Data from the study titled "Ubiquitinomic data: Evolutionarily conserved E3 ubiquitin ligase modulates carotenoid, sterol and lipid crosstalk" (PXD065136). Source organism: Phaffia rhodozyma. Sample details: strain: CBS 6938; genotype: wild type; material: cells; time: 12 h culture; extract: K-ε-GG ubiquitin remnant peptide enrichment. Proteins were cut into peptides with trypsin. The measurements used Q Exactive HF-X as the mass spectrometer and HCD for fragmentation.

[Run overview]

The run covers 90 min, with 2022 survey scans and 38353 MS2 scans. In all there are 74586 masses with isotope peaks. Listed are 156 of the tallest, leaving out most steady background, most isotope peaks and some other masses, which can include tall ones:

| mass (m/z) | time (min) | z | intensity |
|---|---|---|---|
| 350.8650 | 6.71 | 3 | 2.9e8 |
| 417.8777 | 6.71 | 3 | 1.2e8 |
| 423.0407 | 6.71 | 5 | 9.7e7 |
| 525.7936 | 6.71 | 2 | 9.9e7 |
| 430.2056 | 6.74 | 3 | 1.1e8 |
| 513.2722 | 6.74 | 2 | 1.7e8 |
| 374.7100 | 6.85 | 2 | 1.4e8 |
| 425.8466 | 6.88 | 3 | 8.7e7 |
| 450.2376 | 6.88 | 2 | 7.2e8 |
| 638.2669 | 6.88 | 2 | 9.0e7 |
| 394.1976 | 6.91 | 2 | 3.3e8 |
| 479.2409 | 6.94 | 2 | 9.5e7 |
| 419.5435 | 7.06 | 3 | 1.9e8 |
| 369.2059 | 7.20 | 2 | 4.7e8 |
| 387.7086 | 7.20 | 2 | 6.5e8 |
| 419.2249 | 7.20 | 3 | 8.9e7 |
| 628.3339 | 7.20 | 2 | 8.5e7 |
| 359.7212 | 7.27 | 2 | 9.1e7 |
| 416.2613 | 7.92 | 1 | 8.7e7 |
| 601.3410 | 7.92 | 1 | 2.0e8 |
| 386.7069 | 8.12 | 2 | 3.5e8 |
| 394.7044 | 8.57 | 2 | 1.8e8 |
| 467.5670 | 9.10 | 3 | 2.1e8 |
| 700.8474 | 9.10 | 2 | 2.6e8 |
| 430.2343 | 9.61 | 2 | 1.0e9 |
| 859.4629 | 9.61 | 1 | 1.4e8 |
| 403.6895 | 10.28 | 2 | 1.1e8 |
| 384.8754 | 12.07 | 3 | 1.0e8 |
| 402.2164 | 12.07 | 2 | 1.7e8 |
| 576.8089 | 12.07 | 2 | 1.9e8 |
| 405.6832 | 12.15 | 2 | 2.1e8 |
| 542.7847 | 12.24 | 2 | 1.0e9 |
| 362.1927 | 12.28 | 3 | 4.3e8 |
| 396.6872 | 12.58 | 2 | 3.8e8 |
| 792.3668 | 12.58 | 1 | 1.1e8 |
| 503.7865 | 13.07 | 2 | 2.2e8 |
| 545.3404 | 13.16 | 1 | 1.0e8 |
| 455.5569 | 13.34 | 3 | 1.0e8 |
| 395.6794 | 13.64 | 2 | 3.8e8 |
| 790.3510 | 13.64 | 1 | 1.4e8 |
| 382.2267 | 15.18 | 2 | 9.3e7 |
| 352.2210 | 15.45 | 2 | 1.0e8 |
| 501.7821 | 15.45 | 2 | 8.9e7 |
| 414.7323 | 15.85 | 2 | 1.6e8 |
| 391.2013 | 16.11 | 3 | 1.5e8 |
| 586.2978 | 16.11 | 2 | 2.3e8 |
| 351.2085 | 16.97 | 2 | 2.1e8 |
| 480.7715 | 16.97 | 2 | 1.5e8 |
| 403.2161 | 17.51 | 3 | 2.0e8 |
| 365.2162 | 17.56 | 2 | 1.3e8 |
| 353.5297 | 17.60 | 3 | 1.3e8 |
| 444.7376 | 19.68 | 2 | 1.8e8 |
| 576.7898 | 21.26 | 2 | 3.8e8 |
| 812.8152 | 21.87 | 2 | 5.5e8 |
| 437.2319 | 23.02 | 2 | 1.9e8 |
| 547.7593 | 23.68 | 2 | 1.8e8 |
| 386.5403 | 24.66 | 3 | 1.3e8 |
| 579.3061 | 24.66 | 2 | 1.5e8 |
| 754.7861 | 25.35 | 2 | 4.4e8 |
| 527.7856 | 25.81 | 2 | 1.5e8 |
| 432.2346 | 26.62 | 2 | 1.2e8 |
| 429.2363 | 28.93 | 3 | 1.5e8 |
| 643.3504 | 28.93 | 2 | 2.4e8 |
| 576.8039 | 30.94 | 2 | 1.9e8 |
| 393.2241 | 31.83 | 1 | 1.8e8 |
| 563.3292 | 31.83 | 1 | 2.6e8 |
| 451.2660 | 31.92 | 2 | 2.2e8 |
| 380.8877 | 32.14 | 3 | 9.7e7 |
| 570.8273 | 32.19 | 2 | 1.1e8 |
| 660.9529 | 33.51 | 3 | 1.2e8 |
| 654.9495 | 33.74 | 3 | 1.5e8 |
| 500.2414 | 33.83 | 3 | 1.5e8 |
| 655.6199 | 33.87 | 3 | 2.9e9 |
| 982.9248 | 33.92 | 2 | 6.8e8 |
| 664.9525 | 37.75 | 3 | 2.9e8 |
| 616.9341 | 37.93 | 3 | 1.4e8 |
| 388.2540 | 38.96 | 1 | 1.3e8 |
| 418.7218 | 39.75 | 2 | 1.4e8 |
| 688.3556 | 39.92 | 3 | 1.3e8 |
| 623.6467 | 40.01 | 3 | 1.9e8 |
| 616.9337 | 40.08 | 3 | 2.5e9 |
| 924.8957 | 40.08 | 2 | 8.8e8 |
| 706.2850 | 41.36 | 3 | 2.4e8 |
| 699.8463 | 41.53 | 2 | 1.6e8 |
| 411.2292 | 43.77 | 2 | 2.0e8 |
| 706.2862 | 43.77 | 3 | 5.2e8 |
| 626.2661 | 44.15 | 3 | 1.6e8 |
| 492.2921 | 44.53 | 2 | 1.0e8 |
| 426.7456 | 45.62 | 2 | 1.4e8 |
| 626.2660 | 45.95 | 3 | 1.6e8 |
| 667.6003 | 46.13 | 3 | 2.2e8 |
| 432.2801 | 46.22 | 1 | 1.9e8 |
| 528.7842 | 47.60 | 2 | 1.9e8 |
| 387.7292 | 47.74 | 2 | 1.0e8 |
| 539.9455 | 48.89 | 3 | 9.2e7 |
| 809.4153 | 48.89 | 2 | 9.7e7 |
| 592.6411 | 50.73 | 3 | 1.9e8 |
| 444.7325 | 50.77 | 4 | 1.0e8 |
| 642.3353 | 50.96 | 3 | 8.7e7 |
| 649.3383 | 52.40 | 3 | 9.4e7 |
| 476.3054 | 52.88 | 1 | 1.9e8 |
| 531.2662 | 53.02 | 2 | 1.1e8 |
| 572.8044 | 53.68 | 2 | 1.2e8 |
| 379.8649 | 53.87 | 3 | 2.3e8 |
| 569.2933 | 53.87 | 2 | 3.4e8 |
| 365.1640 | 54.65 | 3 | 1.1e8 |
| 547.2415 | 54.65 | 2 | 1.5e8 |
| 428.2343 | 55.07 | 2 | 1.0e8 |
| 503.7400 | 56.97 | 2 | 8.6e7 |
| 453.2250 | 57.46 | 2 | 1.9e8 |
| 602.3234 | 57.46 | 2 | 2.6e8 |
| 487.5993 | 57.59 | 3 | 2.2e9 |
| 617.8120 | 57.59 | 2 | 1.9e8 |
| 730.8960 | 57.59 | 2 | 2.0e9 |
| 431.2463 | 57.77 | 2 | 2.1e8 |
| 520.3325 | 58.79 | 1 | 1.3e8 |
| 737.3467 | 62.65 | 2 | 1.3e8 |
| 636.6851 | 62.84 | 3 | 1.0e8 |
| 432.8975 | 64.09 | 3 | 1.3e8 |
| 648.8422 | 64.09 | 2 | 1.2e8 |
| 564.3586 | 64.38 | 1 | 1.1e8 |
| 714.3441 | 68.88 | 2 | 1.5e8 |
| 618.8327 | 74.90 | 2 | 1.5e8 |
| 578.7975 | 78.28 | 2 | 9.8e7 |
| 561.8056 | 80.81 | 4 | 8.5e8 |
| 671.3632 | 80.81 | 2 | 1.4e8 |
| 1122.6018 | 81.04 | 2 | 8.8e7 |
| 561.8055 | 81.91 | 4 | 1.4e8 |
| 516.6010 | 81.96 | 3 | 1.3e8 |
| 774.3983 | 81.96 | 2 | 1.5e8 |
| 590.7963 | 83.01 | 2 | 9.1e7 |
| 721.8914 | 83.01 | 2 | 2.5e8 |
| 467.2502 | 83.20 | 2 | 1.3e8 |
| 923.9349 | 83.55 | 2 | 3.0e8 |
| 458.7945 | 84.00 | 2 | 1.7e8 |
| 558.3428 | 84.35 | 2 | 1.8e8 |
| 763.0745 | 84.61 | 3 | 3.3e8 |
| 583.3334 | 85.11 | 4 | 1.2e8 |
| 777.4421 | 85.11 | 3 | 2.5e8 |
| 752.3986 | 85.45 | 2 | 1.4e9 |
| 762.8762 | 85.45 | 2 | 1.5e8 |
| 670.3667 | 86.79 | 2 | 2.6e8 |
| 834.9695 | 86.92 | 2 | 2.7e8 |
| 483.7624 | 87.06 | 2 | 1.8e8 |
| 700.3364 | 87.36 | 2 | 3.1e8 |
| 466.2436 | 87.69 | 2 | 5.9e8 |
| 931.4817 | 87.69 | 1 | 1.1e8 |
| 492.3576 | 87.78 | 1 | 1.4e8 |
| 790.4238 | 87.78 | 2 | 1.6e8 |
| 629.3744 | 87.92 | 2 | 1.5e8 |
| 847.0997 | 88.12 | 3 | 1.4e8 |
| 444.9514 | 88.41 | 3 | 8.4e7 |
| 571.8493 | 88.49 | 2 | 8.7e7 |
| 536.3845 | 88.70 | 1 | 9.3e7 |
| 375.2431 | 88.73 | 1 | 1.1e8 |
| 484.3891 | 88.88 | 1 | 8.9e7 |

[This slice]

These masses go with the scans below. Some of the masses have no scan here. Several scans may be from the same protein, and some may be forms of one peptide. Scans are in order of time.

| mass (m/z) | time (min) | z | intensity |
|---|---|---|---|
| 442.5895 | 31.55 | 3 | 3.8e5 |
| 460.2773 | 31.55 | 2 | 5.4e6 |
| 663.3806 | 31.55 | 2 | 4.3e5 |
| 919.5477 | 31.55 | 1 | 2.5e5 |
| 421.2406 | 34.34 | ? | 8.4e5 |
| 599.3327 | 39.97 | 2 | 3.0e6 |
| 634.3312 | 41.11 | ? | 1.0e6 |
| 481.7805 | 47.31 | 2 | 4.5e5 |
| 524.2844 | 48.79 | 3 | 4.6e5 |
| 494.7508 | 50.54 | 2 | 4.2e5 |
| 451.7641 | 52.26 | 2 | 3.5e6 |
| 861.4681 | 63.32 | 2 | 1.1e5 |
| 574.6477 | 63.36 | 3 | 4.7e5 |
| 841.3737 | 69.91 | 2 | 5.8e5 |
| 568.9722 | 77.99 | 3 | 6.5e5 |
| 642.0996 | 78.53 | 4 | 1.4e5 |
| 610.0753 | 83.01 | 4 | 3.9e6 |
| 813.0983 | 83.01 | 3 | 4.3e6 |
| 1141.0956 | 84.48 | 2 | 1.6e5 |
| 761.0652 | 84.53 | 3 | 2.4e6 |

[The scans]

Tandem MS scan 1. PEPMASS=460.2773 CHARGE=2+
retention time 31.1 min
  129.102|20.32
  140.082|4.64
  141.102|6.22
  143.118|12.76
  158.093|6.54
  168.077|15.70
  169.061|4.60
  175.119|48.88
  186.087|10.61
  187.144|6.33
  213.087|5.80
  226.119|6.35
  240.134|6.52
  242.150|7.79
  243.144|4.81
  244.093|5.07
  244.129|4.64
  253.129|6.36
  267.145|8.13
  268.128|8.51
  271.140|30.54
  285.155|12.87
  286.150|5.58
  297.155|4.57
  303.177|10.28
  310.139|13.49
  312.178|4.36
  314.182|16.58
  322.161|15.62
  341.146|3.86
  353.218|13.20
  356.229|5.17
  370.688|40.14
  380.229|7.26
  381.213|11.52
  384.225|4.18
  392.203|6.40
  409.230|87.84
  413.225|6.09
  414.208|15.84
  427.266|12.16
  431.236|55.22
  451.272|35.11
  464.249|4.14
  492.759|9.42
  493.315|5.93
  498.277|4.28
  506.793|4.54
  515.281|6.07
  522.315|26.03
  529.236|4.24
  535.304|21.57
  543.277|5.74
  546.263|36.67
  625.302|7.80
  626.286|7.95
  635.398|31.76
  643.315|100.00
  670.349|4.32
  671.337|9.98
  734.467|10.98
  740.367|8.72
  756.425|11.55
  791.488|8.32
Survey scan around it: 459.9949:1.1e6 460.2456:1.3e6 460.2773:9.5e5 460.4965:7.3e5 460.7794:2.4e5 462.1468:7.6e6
Peak labels: [(175.119, "y1 +R"), (312.178, "y2 +H"), (409.230, "y3 +P"), (522.315, "y4 +L"), (635.398, "y5 +L"), (734.467, "y6 +V"), (791.488, "y7 +G"), (186.087, "b2 +QG"), (285.155, "b3 +V"), (392.203, "y3-NH3"), (168.077, "b2-H2O"), (169.061, "b2-NH3"), (267.145, "b3-H2O"), (268.128, "b3-NH3"), (380.229, "b4-H2O"), (381.213, "b4-NH3"), (493.315, "b5-H2O"), (158.093, "a2"), (451.272, "precursor-H2O++")]
Rank 1: QGVLLPHR - very strong, 99%
Source protein: 40S ribosomal protein S6 (A0A0F7SYU1, Phaffia rhodozyma)

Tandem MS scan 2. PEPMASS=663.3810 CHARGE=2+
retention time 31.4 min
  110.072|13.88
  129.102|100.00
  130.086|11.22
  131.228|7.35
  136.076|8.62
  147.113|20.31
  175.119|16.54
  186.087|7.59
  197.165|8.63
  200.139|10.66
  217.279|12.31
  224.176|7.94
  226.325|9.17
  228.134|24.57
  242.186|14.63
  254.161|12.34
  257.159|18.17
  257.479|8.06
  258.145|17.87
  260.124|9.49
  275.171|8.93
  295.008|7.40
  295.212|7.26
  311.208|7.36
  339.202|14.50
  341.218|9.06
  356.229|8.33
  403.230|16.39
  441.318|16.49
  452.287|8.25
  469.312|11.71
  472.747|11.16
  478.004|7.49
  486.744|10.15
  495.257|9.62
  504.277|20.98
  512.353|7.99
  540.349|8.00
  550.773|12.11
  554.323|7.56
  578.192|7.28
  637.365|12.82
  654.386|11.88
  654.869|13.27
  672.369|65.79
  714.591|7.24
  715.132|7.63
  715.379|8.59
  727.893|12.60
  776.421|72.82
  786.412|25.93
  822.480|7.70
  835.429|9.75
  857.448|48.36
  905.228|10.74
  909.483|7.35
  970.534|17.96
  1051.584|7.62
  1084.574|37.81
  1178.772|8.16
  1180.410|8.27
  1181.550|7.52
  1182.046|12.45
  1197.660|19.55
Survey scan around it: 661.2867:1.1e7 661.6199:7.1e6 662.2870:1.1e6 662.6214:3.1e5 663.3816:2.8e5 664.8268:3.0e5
Peak labels: [(147.113, "y1 +K"), (275.171, "y2 +Q"), (403.230, "y4 +GA"), (504.277, "y5 +T"), (672.369, "y7 +PA"), (786.412, "y8 +N"), (857.448, "y9 +A"), (970.534, "y10 +I"), (1084.574, "y11 +N"), (1197.660, "y12 +L"), (242.186, "b2 +KL"), (356.229, "b3 +N"), (469.312, "b4 +I"), (540.349, "b5 +A"), (654.386, "b6 +N"), (822.480, "b8 +PA"), (1051.584, "b11 +TGA"), (129.102, "y1-H2O"), (130.086, "y1-NH3"), (257.159, "y2-H2O"), (258.145, "y2-NH3"), (224.176, "b2-H2O"), (339.202, "b3-NH3"), (452.287, "b4-NH3"), (637.365, "b6-NH3"), (441.318, "a4"), (512.353, "a5"), (654.869, "precursor-NH3++"), (186.087, "internal-AN"), (200.139, "internal-LN-CO"), (228.134, "internal-LN"), (341.218, "internal-LNI")]
Rank 1: KLNIANPATGAQK - very strong, 99%
Source protein: 40S ribosomal protein S6 (A0A0F7SYU1, Phaffia rhodozyma)

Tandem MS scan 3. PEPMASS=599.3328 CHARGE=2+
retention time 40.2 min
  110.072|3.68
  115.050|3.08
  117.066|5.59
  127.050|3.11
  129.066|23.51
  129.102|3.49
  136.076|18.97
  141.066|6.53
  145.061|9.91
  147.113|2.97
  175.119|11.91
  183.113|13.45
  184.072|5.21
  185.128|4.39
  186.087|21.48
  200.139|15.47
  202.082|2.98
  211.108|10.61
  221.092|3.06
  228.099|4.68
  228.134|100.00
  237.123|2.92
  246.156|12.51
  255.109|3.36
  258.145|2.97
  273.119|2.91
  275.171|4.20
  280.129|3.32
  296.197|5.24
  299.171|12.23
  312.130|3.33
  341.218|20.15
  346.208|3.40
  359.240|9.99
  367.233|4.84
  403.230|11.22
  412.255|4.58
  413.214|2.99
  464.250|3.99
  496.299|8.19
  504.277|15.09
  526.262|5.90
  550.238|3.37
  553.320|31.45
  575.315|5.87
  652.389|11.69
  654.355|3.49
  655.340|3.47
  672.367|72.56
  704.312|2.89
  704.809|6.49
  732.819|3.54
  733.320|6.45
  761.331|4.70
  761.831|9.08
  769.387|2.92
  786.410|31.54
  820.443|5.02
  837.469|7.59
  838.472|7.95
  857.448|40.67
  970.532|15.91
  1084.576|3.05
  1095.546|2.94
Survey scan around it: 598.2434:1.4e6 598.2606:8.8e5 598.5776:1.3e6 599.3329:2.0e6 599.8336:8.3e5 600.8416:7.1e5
Compared with scan 2, the neutral mass is about 128.10 Da lighter. Recurring here: that scan's y2, y4, y5, y7, y8, y9, y10 and y11. Moved by the same mass: that scan's b3 to 228.134 (b2 here), b4 to 341.218 (b3 here), b5 to 412.255 (b4 here).
Peak labels: [(147.113, "y1 +K"), (275.171, "y2 +Q"), (346.208, "y3 +A"), (403.230, "y4 +G"), (504.277, "y5 +T"), (575.315, "y6 +A"), (672.367, "y7 +P"), (786.410, "y8 +N"), (857.448, "y9 +A"), (970.532, "y10 +I"), (1084.576, "y11 +N"), (228.134, "b2 +LN"), (341.218, "b3 +I"), (412.255, "b4 +A"), (129.102, "y1-H2O"), (258.145, "y2-NH3"), (654.355, "y7-H2O"), (655.340, "y7-NH3"), (769.387, "y8-NH3"), (211.108, "b2-NH3"), (200.139, "a2"), (129.066, "internal-GA"), (185.128, "internal-IA"), (186.087, "internal-AN"), (299.171, "internal-NIA"), (413.214, "internal-NIAN"), (526.262, "internal-PATGAQ")]
Rank 1: LNIANPATGAQK - very strong, 99%
Source protein: 40S ribosomal protein S6 (A0A0F7SYU1, Phaffia rhodozyma)

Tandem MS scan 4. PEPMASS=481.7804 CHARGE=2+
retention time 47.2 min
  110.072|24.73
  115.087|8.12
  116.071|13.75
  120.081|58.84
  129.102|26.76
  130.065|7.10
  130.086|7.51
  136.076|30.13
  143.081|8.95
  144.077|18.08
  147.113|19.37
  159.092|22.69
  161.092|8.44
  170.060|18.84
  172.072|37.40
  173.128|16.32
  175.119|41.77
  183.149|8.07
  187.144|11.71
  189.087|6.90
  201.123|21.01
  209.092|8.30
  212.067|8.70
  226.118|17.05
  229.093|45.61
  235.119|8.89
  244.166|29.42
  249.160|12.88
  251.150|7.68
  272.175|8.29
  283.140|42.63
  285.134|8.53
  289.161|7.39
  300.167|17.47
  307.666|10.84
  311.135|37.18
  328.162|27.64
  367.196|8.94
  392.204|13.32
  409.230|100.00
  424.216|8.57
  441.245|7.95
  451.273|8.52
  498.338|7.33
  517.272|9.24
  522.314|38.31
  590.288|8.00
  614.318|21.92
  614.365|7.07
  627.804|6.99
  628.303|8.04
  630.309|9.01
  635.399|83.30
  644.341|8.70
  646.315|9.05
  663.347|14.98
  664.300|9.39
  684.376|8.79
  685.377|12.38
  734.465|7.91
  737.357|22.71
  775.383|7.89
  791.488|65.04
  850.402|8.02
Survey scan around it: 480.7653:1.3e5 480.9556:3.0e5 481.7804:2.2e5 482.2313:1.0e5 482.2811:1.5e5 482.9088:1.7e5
Compared with scan 1, this peptide measures about 43.01 Da heavier. The peaks in common include scan 1's y1, y3, y4, y5, y6 and y7. Moved by the same mass: scan 1's b2 to 229.093, b3 to 328.162.
Peak labels: [(175.119, "y1 +R"), (409.230, "y3 +PH"), (522.314, "y4 +L"), (635.399, "y5 +L"), (734.465, "y6 +V"), (791.488, "y7 +G"), (172.072, "b1 +[Carbamyl]-Q"), (229.093, "b2 +G"), (328.162, "b3 +V"), (441.245, "b4 +L"), (392.204, "y3-NH3"), (212.067, "b2-NH3"), (311.135, "b3-NH3"), (424.216, "b4-NH3"), (144.077, "a1"), (300.167, "a3"), (235.119, "internal-PH"), (110.072, "immonium H")]
Rank 1: [Carbamyl]-QGVLLPHR - strong, 85%
Source protein: 40S ribosomal protein S6 (A0A0F7SYU1, Phaffia rhodozyma)

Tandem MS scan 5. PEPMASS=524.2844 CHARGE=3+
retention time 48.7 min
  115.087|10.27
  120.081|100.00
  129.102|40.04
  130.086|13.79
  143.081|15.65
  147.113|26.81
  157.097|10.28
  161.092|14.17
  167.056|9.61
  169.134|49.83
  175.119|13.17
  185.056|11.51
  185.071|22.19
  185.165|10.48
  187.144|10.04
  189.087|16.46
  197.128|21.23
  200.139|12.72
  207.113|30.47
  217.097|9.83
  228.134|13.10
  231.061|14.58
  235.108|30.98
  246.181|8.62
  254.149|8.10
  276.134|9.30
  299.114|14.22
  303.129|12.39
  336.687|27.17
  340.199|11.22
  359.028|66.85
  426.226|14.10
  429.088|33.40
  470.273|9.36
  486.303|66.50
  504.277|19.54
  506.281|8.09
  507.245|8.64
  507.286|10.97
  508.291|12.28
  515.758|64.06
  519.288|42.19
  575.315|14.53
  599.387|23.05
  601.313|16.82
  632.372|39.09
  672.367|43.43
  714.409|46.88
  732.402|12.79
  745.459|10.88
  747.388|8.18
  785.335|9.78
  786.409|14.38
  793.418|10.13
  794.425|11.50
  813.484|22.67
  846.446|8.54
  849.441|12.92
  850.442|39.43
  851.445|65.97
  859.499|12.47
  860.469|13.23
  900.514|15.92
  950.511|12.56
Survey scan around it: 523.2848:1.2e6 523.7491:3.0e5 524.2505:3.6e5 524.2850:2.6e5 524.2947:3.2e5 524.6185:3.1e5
Compared with scan 2, this peptide measures about 245.08 Da heavier. The peaks in common include that scan's y1, y5, y7 and y8. Moved by the same mass: scan 2's b3 to 601.313 (b4 here).
Peak labels: [(147.113, "y1 +K"), (504.277, "y5"), (575.315, "y6 +A"), (672.367, "y7 +P"), (336.687, "y7++"), (786.409, "y8 +N"), (601.313, "b4"), (129.102, "y1-H2O"), (130.086, "y1-NH3")]
Rank 1: MK[GG]LNIANPATGAQK - very strong, 99%
Source protein: 40S ribosomal protein S6 (A0A0F7SYU1, Phaffia rhodozyma)

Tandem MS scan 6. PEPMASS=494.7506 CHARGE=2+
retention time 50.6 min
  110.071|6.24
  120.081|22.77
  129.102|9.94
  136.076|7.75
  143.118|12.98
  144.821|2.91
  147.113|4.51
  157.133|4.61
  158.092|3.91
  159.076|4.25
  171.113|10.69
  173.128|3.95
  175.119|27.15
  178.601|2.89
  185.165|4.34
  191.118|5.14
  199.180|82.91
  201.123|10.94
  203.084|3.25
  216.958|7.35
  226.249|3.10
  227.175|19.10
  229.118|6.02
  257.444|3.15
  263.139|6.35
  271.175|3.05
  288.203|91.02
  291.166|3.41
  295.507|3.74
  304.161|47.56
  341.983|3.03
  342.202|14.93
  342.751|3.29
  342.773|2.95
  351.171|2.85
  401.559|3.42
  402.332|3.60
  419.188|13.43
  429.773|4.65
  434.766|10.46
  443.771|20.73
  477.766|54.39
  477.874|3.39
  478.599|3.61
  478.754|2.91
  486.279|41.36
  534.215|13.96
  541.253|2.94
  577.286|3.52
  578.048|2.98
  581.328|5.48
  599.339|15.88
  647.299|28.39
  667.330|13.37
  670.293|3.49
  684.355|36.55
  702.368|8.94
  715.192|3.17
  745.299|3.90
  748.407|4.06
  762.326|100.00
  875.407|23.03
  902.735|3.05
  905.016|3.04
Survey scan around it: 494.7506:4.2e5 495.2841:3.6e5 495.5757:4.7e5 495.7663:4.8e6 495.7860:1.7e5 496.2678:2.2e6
Peak labels: [(175.119, "y1 +R"), (304.161, "y2 +E"), (419.188, "y3 +D"), (534.215, "y4 +D"), (647.299, "y5 +I"), (762.326, "y6 +D"), (875.407, "y7 +L"), (227.175, "b2 +LL"), (342.202, "b3 +D"), (158.092, "y1-NH3"), (745.299, "y6-NH3"), (667.330, "b6-H2O"), (199.180, "a2"), (201.123, "internal-LD-CO"), (229.118, "internal-LD")]
Rank 1: LLDIDDER - very strong, 99%
Source protein: 40S ribosomal protein S6 (A0A0F7SYU1, Phaffia rhodozyma)

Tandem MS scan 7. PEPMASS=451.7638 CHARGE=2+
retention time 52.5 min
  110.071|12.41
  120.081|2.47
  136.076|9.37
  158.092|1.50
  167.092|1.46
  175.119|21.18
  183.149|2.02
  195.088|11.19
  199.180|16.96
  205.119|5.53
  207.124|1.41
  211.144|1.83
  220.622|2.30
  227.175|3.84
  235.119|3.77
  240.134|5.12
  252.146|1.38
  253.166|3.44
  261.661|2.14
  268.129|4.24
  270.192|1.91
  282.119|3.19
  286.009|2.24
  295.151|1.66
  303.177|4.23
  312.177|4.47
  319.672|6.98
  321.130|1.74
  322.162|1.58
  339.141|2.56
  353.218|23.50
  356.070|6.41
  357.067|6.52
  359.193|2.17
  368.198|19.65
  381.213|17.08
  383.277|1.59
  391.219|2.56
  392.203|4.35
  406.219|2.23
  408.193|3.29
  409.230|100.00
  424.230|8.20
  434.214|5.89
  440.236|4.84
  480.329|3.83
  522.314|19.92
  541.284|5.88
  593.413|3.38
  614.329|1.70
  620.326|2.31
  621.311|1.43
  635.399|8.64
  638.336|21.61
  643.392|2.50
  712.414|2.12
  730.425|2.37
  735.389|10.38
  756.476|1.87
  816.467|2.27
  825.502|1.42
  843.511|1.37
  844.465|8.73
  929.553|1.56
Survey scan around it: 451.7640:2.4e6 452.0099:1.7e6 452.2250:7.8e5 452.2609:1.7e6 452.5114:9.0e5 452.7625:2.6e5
Compared with scan 1, the neutral mass is about 17.03 Da lighter. Shared peaks include scan 1's y1, y2, y3, y4 and y5. Shifted by that mass: scan 1's b3 to 268.129.
Peak labels: [(175.119, "y1 +R"), (312.177, "y2 +H"), (409.230, "y3 +P"), (522.314, "y4 +L"), (261.661, "y4++"), (635.399, "y5 +L"), (268.129, "b3 +[Gln->pyro-Glu]-QGV"), (381.213, "b4 +L"), (158.092, "y1-NH3"), (295.151, "y2-NH3"), (391.219, "y3-H2O"), (392.203, "y3-NH3"), (240.134, "a3"), (353.218, "a4"), (183.149, "internal-LP-CO"), (199.180, "internal-LL-CO"), (207.124, "internal-PH-CO"), (211.144, "internal-LP"), (227.175, "internal-LL"), (235.119, "internal-PH"), (110.071, "immonium H")]
Rank 1: [Gln->pyro-Glu]-QGVLLPHR - very strong, 99%
Source protein: 40S ribosomal protein S6 (A0A0F7SYU1, Phaffia rhodozyma)

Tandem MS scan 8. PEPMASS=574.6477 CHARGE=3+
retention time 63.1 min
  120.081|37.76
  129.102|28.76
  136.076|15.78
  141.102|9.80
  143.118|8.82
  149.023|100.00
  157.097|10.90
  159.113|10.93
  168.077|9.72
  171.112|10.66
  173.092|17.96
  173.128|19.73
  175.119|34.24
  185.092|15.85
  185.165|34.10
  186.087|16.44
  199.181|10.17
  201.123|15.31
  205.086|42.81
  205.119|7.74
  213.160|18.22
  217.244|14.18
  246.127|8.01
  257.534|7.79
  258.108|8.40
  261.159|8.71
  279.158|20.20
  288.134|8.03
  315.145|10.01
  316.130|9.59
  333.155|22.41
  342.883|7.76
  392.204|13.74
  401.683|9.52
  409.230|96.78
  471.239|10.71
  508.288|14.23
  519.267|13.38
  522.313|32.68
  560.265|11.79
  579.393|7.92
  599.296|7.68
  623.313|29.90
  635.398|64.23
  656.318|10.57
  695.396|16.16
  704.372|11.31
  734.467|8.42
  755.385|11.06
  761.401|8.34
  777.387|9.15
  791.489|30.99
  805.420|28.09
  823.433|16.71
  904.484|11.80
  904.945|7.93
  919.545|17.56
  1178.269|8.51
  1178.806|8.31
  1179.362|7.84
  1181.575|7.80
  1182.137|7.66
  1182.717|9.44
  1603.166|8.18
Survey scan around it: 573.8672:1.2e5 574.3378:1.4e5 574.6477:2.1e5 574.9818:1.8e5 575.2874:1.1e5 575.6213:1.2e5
Relative to scan 1, the neutral mass is about 802.38 Da heavier. Recurring here: that scan's b2, y1, y3, y4, y5, y6 and y7.
Peak labels: [(175.119, "y1 +R"), (409.230, "y3 +PH"), (205.119, "y3++"), (522.313, "y4 +L"), (635.398, "y5 +L"), (734.467, "y6 +V"), (791.489, "y7 +G"), (919.545, "y8 +Q"), (695.396, "y11++ +PMK[GG]"), (186.087, "b2 +QG"), (333.155, "b3 +F"), (392.204, "y3-NH3"), (168.077, "b2-H2O"), (315.145, "b3-H2O"), (316.130, "b3-NH3"), (471.239, "internal-PMK[GG]"), (599.296, "internal-PMK[GG]Q"), (656.318, "internal-PMK[GG]QG"), (755.385, "internal-PMK[GG]QGV"), (120.081, "immonium F")]
Rank 1: QGFPMK[GG]QGVLLPHR - very strong, 99%
Source protein: 40S ribosomal protein S6 (A0A0F7SYU1, Phaffia rhodozyma)

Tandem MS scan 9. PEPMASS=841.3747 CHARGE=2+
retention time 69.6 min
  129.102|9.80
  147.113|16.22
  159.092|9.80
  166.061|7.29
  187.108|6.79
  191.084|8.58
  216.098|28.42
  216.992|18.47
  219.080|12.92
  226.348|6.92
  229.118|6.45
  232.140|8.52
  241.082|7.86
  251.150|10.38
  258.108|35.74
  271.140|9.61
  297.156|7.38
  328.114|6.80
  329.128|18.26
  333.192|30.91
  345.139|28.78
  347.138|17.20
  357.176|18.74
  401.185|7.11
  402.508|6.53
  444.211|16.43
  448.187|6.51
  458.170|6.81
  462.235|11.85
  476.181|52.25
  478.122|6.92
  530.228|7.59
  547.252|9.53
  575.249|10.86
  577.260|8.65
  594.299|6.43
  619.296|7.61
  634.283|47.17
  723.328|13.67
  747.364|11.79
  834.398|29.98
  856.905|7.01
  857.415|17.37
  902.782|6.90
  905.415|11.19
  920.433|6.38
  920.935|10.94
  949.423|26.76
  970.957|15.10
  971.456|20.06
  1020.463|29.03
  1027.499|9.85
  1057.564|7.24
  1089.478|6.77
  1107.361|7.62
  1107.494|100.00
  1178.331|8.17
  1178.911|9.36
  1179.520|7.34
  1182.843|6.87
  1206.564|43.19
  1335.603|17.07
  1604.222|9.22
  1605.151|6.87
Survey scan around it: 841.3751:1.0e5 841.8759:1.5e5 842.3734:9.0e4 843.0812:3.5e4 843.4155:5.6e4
Peak labels: [(147.113, "y1 +K"), (333.192, "y2 +W"), (462.235, "y3 +E"), (577.260, "y4 +D"), (634.283, "y5 +G"), (747.364, "y6 +I"), (834.398, "y7 +S"), (949.423, "y8 +D"), (1020.463, "y9 +A"), (1107.494, "y10 +S"), (1206.564, "y11 +V"), (1335.603, "y12 +E"), (219.080, "b2 +MS"), (347.138, "b3 +Q"), (476.181, "b4 +E"), (575.249, "b5 +V"), (129.102, "y1-H2O"), (1089.478, "y10-H2O"), (723.328, "y13-H2O++"), (329.128, "b3-H2O"), (458.170, "b4-H2O"), (191.084, "a2"), (448.187, "a4"), (547.252, "a5"), (187.108, "internal-VS"), (216.098, "internal-SQ"), (229.118, "internal-EV"), (258.108, "internal-QE"), (345.139, "internal-SQE"), (357.176, "internal-QEV"), (444.211, "internal-SQEV"), (159.092, "immonium W")]
Rank 1: MSQEVSADSIGDEWK - very strong, 99%
Source protein: 40S ribosomal protein S6 (A0A0F7SYU1, Phaffia rhodozyma)

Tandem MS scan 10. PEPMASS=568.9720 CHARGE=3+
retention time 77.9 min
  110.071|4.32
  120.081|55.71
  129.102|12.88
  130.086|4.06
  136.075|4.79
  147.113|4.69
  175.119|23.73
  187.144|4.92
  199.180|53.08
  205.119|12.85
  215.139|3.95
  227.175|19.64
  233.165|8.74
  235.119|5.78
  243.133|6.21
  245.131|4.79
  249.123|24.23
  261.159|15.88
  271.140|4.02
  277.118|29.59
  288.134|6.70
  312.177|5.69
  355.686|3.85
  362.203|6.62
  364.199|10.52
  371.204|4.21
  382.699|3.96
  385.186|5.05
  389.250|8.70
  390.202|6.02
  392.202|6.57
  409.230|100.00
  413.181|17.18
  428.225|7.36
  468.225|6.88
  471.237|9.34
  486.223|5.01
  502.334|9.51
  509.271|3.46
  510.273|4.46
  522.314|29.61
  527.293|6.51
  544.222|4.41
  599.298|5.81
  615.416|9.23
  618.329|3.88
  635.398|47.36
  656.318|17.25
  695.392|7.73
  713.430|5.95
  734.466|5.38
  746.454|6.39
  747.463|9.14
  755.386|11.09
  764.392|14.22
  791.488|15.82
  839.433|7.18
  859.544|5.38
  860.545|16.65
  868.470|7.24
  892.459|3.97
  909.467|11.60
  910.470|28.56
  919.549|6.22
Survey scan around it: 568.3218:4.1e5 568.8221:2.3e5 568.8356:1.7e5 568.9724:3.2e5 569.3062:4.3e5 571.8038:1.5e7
Against scan 8, the neutral mass is about 17.03 Da lighter. Recurring here: that scan's y3, y3++, y4, y5, y6, y7, y8 and y11++.
Peak labels: [(175.119, "y1 +R"), (312.177, "y2 +H"), (409.230, "y3 +P"), (205.119, "y3++"), (522.314, "y4 +L"), (635.398, "y5 +L"), (734.466, "y6 +V"), (791.488, "y7 +G"), (919.549, "y8 +Q"), (695.392, "y11++ +PMK[GG]"), (413.181, "b4"), (544.222, "b5 +M"), (486.223, "b8++ +K[GG]QG"), (392.202, "y3-NH3"), (288.134, "a3"), (385.186, "a4"), (199.180, "internal-LL-CO"), (227.175, "internal-LL"), (235.119, "internal-PH"), (371.204, "internal-K[GG]Q"), (428.225, "internal-K[GG]QG"), (471.237, "internal-PMK[GG]"), (527.293, "internal-K[GG]QGV"), (599.298, "internal-PMK[GG]Q"), (656.318, "internal-PMK[GG]QG"), (755.386, "internal-PMK[GG]QGV"), (110.071, "immonium H"), (120.081, "immonium F")]
Rank 1: [Gln->pyro-Glu]-QGFPMK[GG]QGVLLPHR - very strong, 99%
Source protein: 40S ribosomal protein S6 (A0A0F7SYU1, Phaffia rhodozyma)

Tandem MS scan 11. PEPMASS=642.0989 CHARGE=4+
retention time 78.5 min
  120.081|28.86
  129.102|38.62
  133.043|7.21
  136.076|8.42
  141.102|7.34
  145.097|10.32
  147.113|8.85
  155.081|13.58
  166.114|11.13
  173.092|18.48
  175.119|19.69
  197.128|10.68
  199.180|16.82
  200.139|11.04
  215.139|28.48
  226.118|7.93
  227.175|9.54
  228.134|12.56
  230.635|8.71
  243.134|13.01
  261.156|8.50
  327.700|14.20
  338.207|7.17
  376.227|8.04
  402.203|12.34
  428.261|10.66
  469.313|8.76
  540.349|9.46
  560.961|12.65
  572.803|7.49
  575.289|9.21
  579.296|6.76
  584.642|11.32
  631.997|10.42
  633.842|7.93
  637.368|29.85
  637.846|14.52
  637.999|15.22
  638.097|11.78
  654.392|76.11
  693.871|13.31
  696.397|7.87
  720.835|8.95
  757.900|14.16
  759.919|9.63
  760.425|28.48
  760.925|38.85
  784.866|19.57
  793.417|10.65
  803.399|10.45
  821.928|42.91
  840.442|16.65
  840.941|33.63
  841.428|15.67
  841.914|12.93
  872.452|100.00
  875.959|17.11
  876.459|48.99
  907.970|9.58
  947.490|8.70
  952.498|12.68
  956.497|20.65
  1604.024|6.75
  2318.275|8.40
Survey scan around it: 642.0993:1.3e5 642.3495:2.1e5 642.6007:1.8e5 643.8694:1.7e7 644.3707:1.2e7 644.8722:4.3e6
Relative to scan 2, the neutral mass is about 1239.62 Da heavier. Recurring here: that scan's b4, b5 and b6.
Peak labels: [(175.119, "y1 +R"), (166.114, "y2++ +R"), (230.635, "y3++ +E"), (575.289, "y4 +D"), (803.399, "y6 +ID"), (402.203, "y6++"), (572.803, "y9++ +LLD"), (693.871, "y10++ +K[GG]"), (757.900, "y11++ +Q"), (793.417, "y12++ +A"), (821.928, "y13++ +G"), (872.452, "y14++ +T"), (907.970, "y15++ +A"), (956.497, "y16++ +P"), (637.999, "y16+++"), (469.313, "b4"), (540.349, "b5 +A"), (654.392, "b6 +N"), (327.700, "b6++"), (376.227, "b7++ +P"), (947.490, "y16-H2O++"), (637.368, "b6-NH3"), (637.846, "precursor-NH3++++"), (145.097, "internal-AT-CO"), (155.081, "internal-AT-H2O"), (173.092, "internal-AT"), (199.180, "internal-LL-CO"), (200.139, "internal-LN-CO"), (227.175, "internal-LL"), (228.134, "internal-LN"), (638.097, "precursor-NH3++++ isotope")]
Rank 1: KLNIANPATGAQK[GG]LLDIDDERR - very strong, 99%
Source protein: 40S ribosomal protein S6 (A0A0F7SYU1, Phaffia rhodozyma)

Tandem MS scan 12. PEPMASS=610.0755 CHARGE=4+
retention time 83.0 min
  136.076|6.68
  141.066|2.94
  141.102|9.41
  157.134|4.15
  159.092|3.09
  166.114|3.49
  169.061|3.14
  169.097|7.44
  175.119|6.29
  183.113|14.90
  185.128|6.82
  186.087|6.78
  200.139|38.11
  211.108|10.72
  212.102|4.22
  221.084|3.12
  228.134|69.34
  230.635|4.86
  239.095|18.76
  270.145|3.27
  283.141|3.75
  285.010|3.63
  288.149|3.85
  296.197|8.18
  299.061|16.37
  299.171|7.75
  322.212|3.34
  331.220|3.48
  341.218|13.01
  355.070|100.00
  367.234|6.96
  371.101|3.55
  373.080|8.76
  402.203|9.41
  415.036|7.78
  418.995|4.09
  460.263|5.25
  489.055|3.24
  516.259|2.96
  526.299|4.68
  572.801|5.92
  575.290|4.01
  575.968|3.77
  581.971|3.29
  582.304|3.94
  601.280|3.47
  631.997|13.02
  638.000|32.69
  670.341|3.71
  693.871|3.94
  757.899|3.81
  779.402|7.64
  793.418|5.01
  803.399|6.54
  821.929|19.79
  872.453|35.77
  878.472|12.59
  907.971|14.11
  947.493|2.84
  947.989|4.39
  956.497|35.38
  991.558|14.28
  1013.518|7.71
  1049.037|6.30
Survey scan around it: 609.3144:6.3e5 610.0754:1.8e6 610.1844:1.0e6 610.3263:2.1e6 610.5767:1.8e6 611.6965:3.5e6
Relative to scan 11, this peptide measures about 128.09 Da lighter. The peaks in common include that scan's y10++, y11++, y12++, y13++, y14++, y15++, y16++ and y16+++. Shifted by that mass: that scan's b4 to 341.218 (b3 here), b6 to 526.299 (b5 here).
Peak labels: [(175.119, "y1 +R"), (331.220, "y2 +R"), (166.114, "y2++"), (460.263, "y3 +E"), (230.635, "y3++"), (575.290, "y4 +D"), (288.149, "y4++"), (803.399, "y6 +ID"), (402.203, "y6++"), (516.259, "y8++ +LD"), (572.801, "y9++ +L"), (693.871, "y10++ +K[GG]"), (757.899, "y11++ +Q"), (793.418, "y12++ +A"), (821.929, "y13++ +G"), (872.453, "y14++ +T"), (581.971, "y14+++"), (907.971, "y15++ +A"), (956.497, "y16++ +P"), (638.000, "y16+++"), (1013.518, "y17++ +N"), (1049.037, "y18++ +A"), (228.134, "b2 +LN"), (341.218, "b3 +I"), (526.299, "b5 +AN"), (947.493, "y16-H2O++"), (947.989, "y16-NH3++"), (211.108, "b2-NH3"), (200.139, "a2"), (141.102, "internal-PA-CO"), (157.134, "internal-IA-CO"), (169.097, "internal-PA"), (185.128, "internal-IA"), (186.087, "internal-AN"), (212.102, "internal-NP"), (270.145, "internal-PAT"), (283.141, "internal-ANP"), (299.171, "internal-NIA"), (582.304, "y14+++ isotope")]
Rank 1: LNIANPATGAQK[GG]LLDIDDERR - very strong, 99%
Source protein: 40S ribosomal protein S6 (A0A0F7SYU1, Phaffia rhodozyma)

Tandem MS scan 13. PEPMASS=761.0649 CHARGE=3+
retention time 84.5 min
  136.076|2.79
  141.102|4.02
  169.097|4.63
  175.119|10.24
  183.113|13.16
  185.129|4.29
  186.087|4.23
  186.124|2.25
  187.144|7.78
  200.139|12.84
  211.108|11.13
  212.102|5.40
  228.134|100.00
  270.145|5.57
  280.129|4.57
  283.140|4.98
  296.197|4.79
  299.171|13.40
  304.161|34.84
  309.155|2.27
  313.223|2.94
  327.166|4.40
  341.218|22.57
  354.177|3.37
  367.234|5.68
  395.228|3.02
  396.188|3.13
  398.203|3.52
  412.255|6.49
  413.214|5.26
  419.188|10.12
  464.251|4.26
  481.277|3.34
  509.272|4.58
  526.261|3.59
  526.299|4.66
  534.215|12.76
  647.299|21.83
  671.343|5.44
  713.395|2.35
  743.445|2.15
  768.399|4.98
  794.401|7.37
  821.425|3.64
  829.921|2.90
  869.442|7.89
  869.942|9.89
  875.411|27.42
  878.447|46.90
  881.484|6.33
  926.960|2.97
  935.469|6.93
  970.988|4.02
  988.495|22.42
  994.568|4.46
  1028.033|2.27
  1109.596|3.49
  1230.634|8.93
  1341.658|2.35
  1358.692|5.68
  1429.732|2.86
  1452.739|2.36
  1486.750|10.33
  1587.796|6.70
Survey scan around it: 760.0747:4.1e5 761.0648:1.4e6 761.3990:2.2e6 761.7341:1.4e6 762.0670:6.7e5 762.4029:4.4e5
Compared with scan 12, this peptide measures about 156.10 Da lighter. The peaks in common include that scan's b2, b3, b5 and y1. Shifted by that mass, divided by the ion's charge: that scan's y3 to 304.161 (y2 here), y4 to 419.188 (y3 here), y6 to 647.299 (y5 here), y14++ to 794.401 (y13++ here), y15++ to 829.921 (y14++ here).
Peak labels: [(175.119, "y1 +R"), (304.161, "y2 +E"), (419.188, "y3 +D"), (534.215, "y4 +D"), (647.299, "y5 +I"), (875.411, "y7 +LD"), (988.495, "y8 +L"), (1230.634, "y9 +K[GG]"), (1358.692, "y10 +Q"), (1429.732, "y11 +A"), (1486.750, "y12 +G"), (1587.796, "y13 +T"), (794.401, "y13++"), (829.921, "y14++ +A"), (878.447, "y15++ +P"), (935.469, "y16++ +N"), (970.988, "y17++ +A"), (228.134, "b2 +LN"), (341.218, "b3 +I"), (412.255, "b4 +A"), (526.299, "b5 +N"), (1341.658, "y10-NH3"), (869.442, "y15-H2O++"), (869.942, "y15-NH3++"), (926.960, "y16-NH3++"), (211.108, "b2-NH3"), (395.228, "b4-NH3"), (509.272, "b5-NH3"), (200.139, "a2"), (313.223, "a3"), (141.102, "internal-PA-CO"), (169.097, "internal-PA"), (185.129, "internal-IA"), (186.087, "internal-AN"), (212.102, "internal-NP"), (270.145, "internal-PAT"), (283.140, "internal-ANP"), (299.171, "internal-NIA"), (327.166, "internal-PATG"), (354.177, "internal-ANPA"), (398.203, "internal-PATGA"), (413.214, "internal-NIAN"), (526.261, "internal-PATGAQ")]
Rank 1: LNIANPATGAQK[GG]LLDIDDER - very strong, 99%
Source protein: 40S ribosomal protein S6 (A0A0F7SYU1, Phaffia rhodozyma)

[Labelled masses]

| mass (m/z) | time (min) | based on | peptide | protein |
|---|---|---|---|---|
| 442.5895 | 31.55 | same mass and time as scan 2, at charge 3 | KLNIANPATGAQK | 40S ribosomal protein S6 (A0A0F7SYU1) |
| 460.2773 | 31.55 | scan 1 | QGVLLPHR | 40S ribosomal protein S6 (A0A0F7SYU1) |
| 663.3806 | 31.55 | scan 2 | KLNIANPATGAQK | 40S ribosomal protein S6 (A0A0F7SYU1) |
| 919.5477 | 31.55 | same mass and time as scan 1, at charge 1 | QGVLLPHR | 40S ribosomal protein S6 (A0A0F7SYU1) |
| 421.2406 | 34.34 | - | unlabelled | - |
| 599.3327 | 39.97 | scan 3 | LNIANPATGAQK | 40S ribosomal protein S6 (A0A0F7SYU1) |
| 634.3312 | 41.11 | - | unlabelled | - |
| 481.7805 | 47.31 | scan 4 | [Carbamyl]-QGVLLPHR | 40S ribosomal protein S6 (A0A0F7SYU1) |
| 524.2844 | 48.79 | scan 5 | MK[GG]LNIANPATGAQK | 40S ribosomal protein S6 (A0A0F7SYU1) |
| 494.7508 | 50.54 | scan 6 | LLDIDDER | 40S ribosomal protein S6 (A0A0F7SYU1) |
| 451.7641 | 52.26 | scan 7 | [Gln->pyro-Glu]-QGVLLPHR | 40S ribosomal protein S6 (A0A0F7SYU1) |
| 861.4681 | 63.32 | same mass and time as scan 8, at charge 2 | QGFPMK[GG]QGVLLPHR | 40S ribosomal protein S6 (A0A0F7SYU1) |
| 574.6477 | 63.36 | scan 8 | QGFPMK[GG]QGVLLPHR | 40S ribosomal protein S6 (A0A0F7SYU1) |
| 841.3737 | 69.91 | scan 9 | MSQEVSADSIGDEWK | 40S ribosomal protein S6 (A0A0F7SYU1) |
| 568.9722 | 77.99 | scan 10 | [Gln->pyro-Glu]-QGFPMK[GG]QGVLLPHR | 40S ribosomal protein S6 (A0A0F7SYU1) |
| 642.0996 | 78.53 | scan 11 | KLNIANPATGAQK[GG]LLDIDDERR | 40S ribosomal protein S6 (A0A0F7SYU1) |
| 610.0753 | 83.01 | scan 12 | LNIANPATGAQK[GG]LLDIDDERR | 40S ribosomal protein S6 (A0A0F7SYU1) |
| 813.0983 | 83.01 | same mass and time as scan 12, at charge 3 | LNIANPATGAQK[GG]LLDIDDERR | 40S ribosomal protein S6 (A0A0F7SYU1) |
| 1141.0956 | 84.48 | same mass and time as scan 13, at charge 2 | LNIANPATGAQK[GG]LLDIDDER | 40S ribosomal protein S6 (A0A0F7SYU1) |
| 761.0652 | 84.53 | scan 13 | LNIANPATGAQK[GG]LLDIDDER | 40S ribosomal protein S6 (A0A0F7SYU1) |

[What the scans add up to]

- Scans 1, 2, 3, 4, 5, 6, 7, 8, 9, 10, 11, 12 and 13: 10 peptides of 40S ribosomal protein S6 (A0A0F7SYU1, Phaffia rhodozyma). These scans cover residues 1-23, 32-46 and 59-72 of its 243 residues.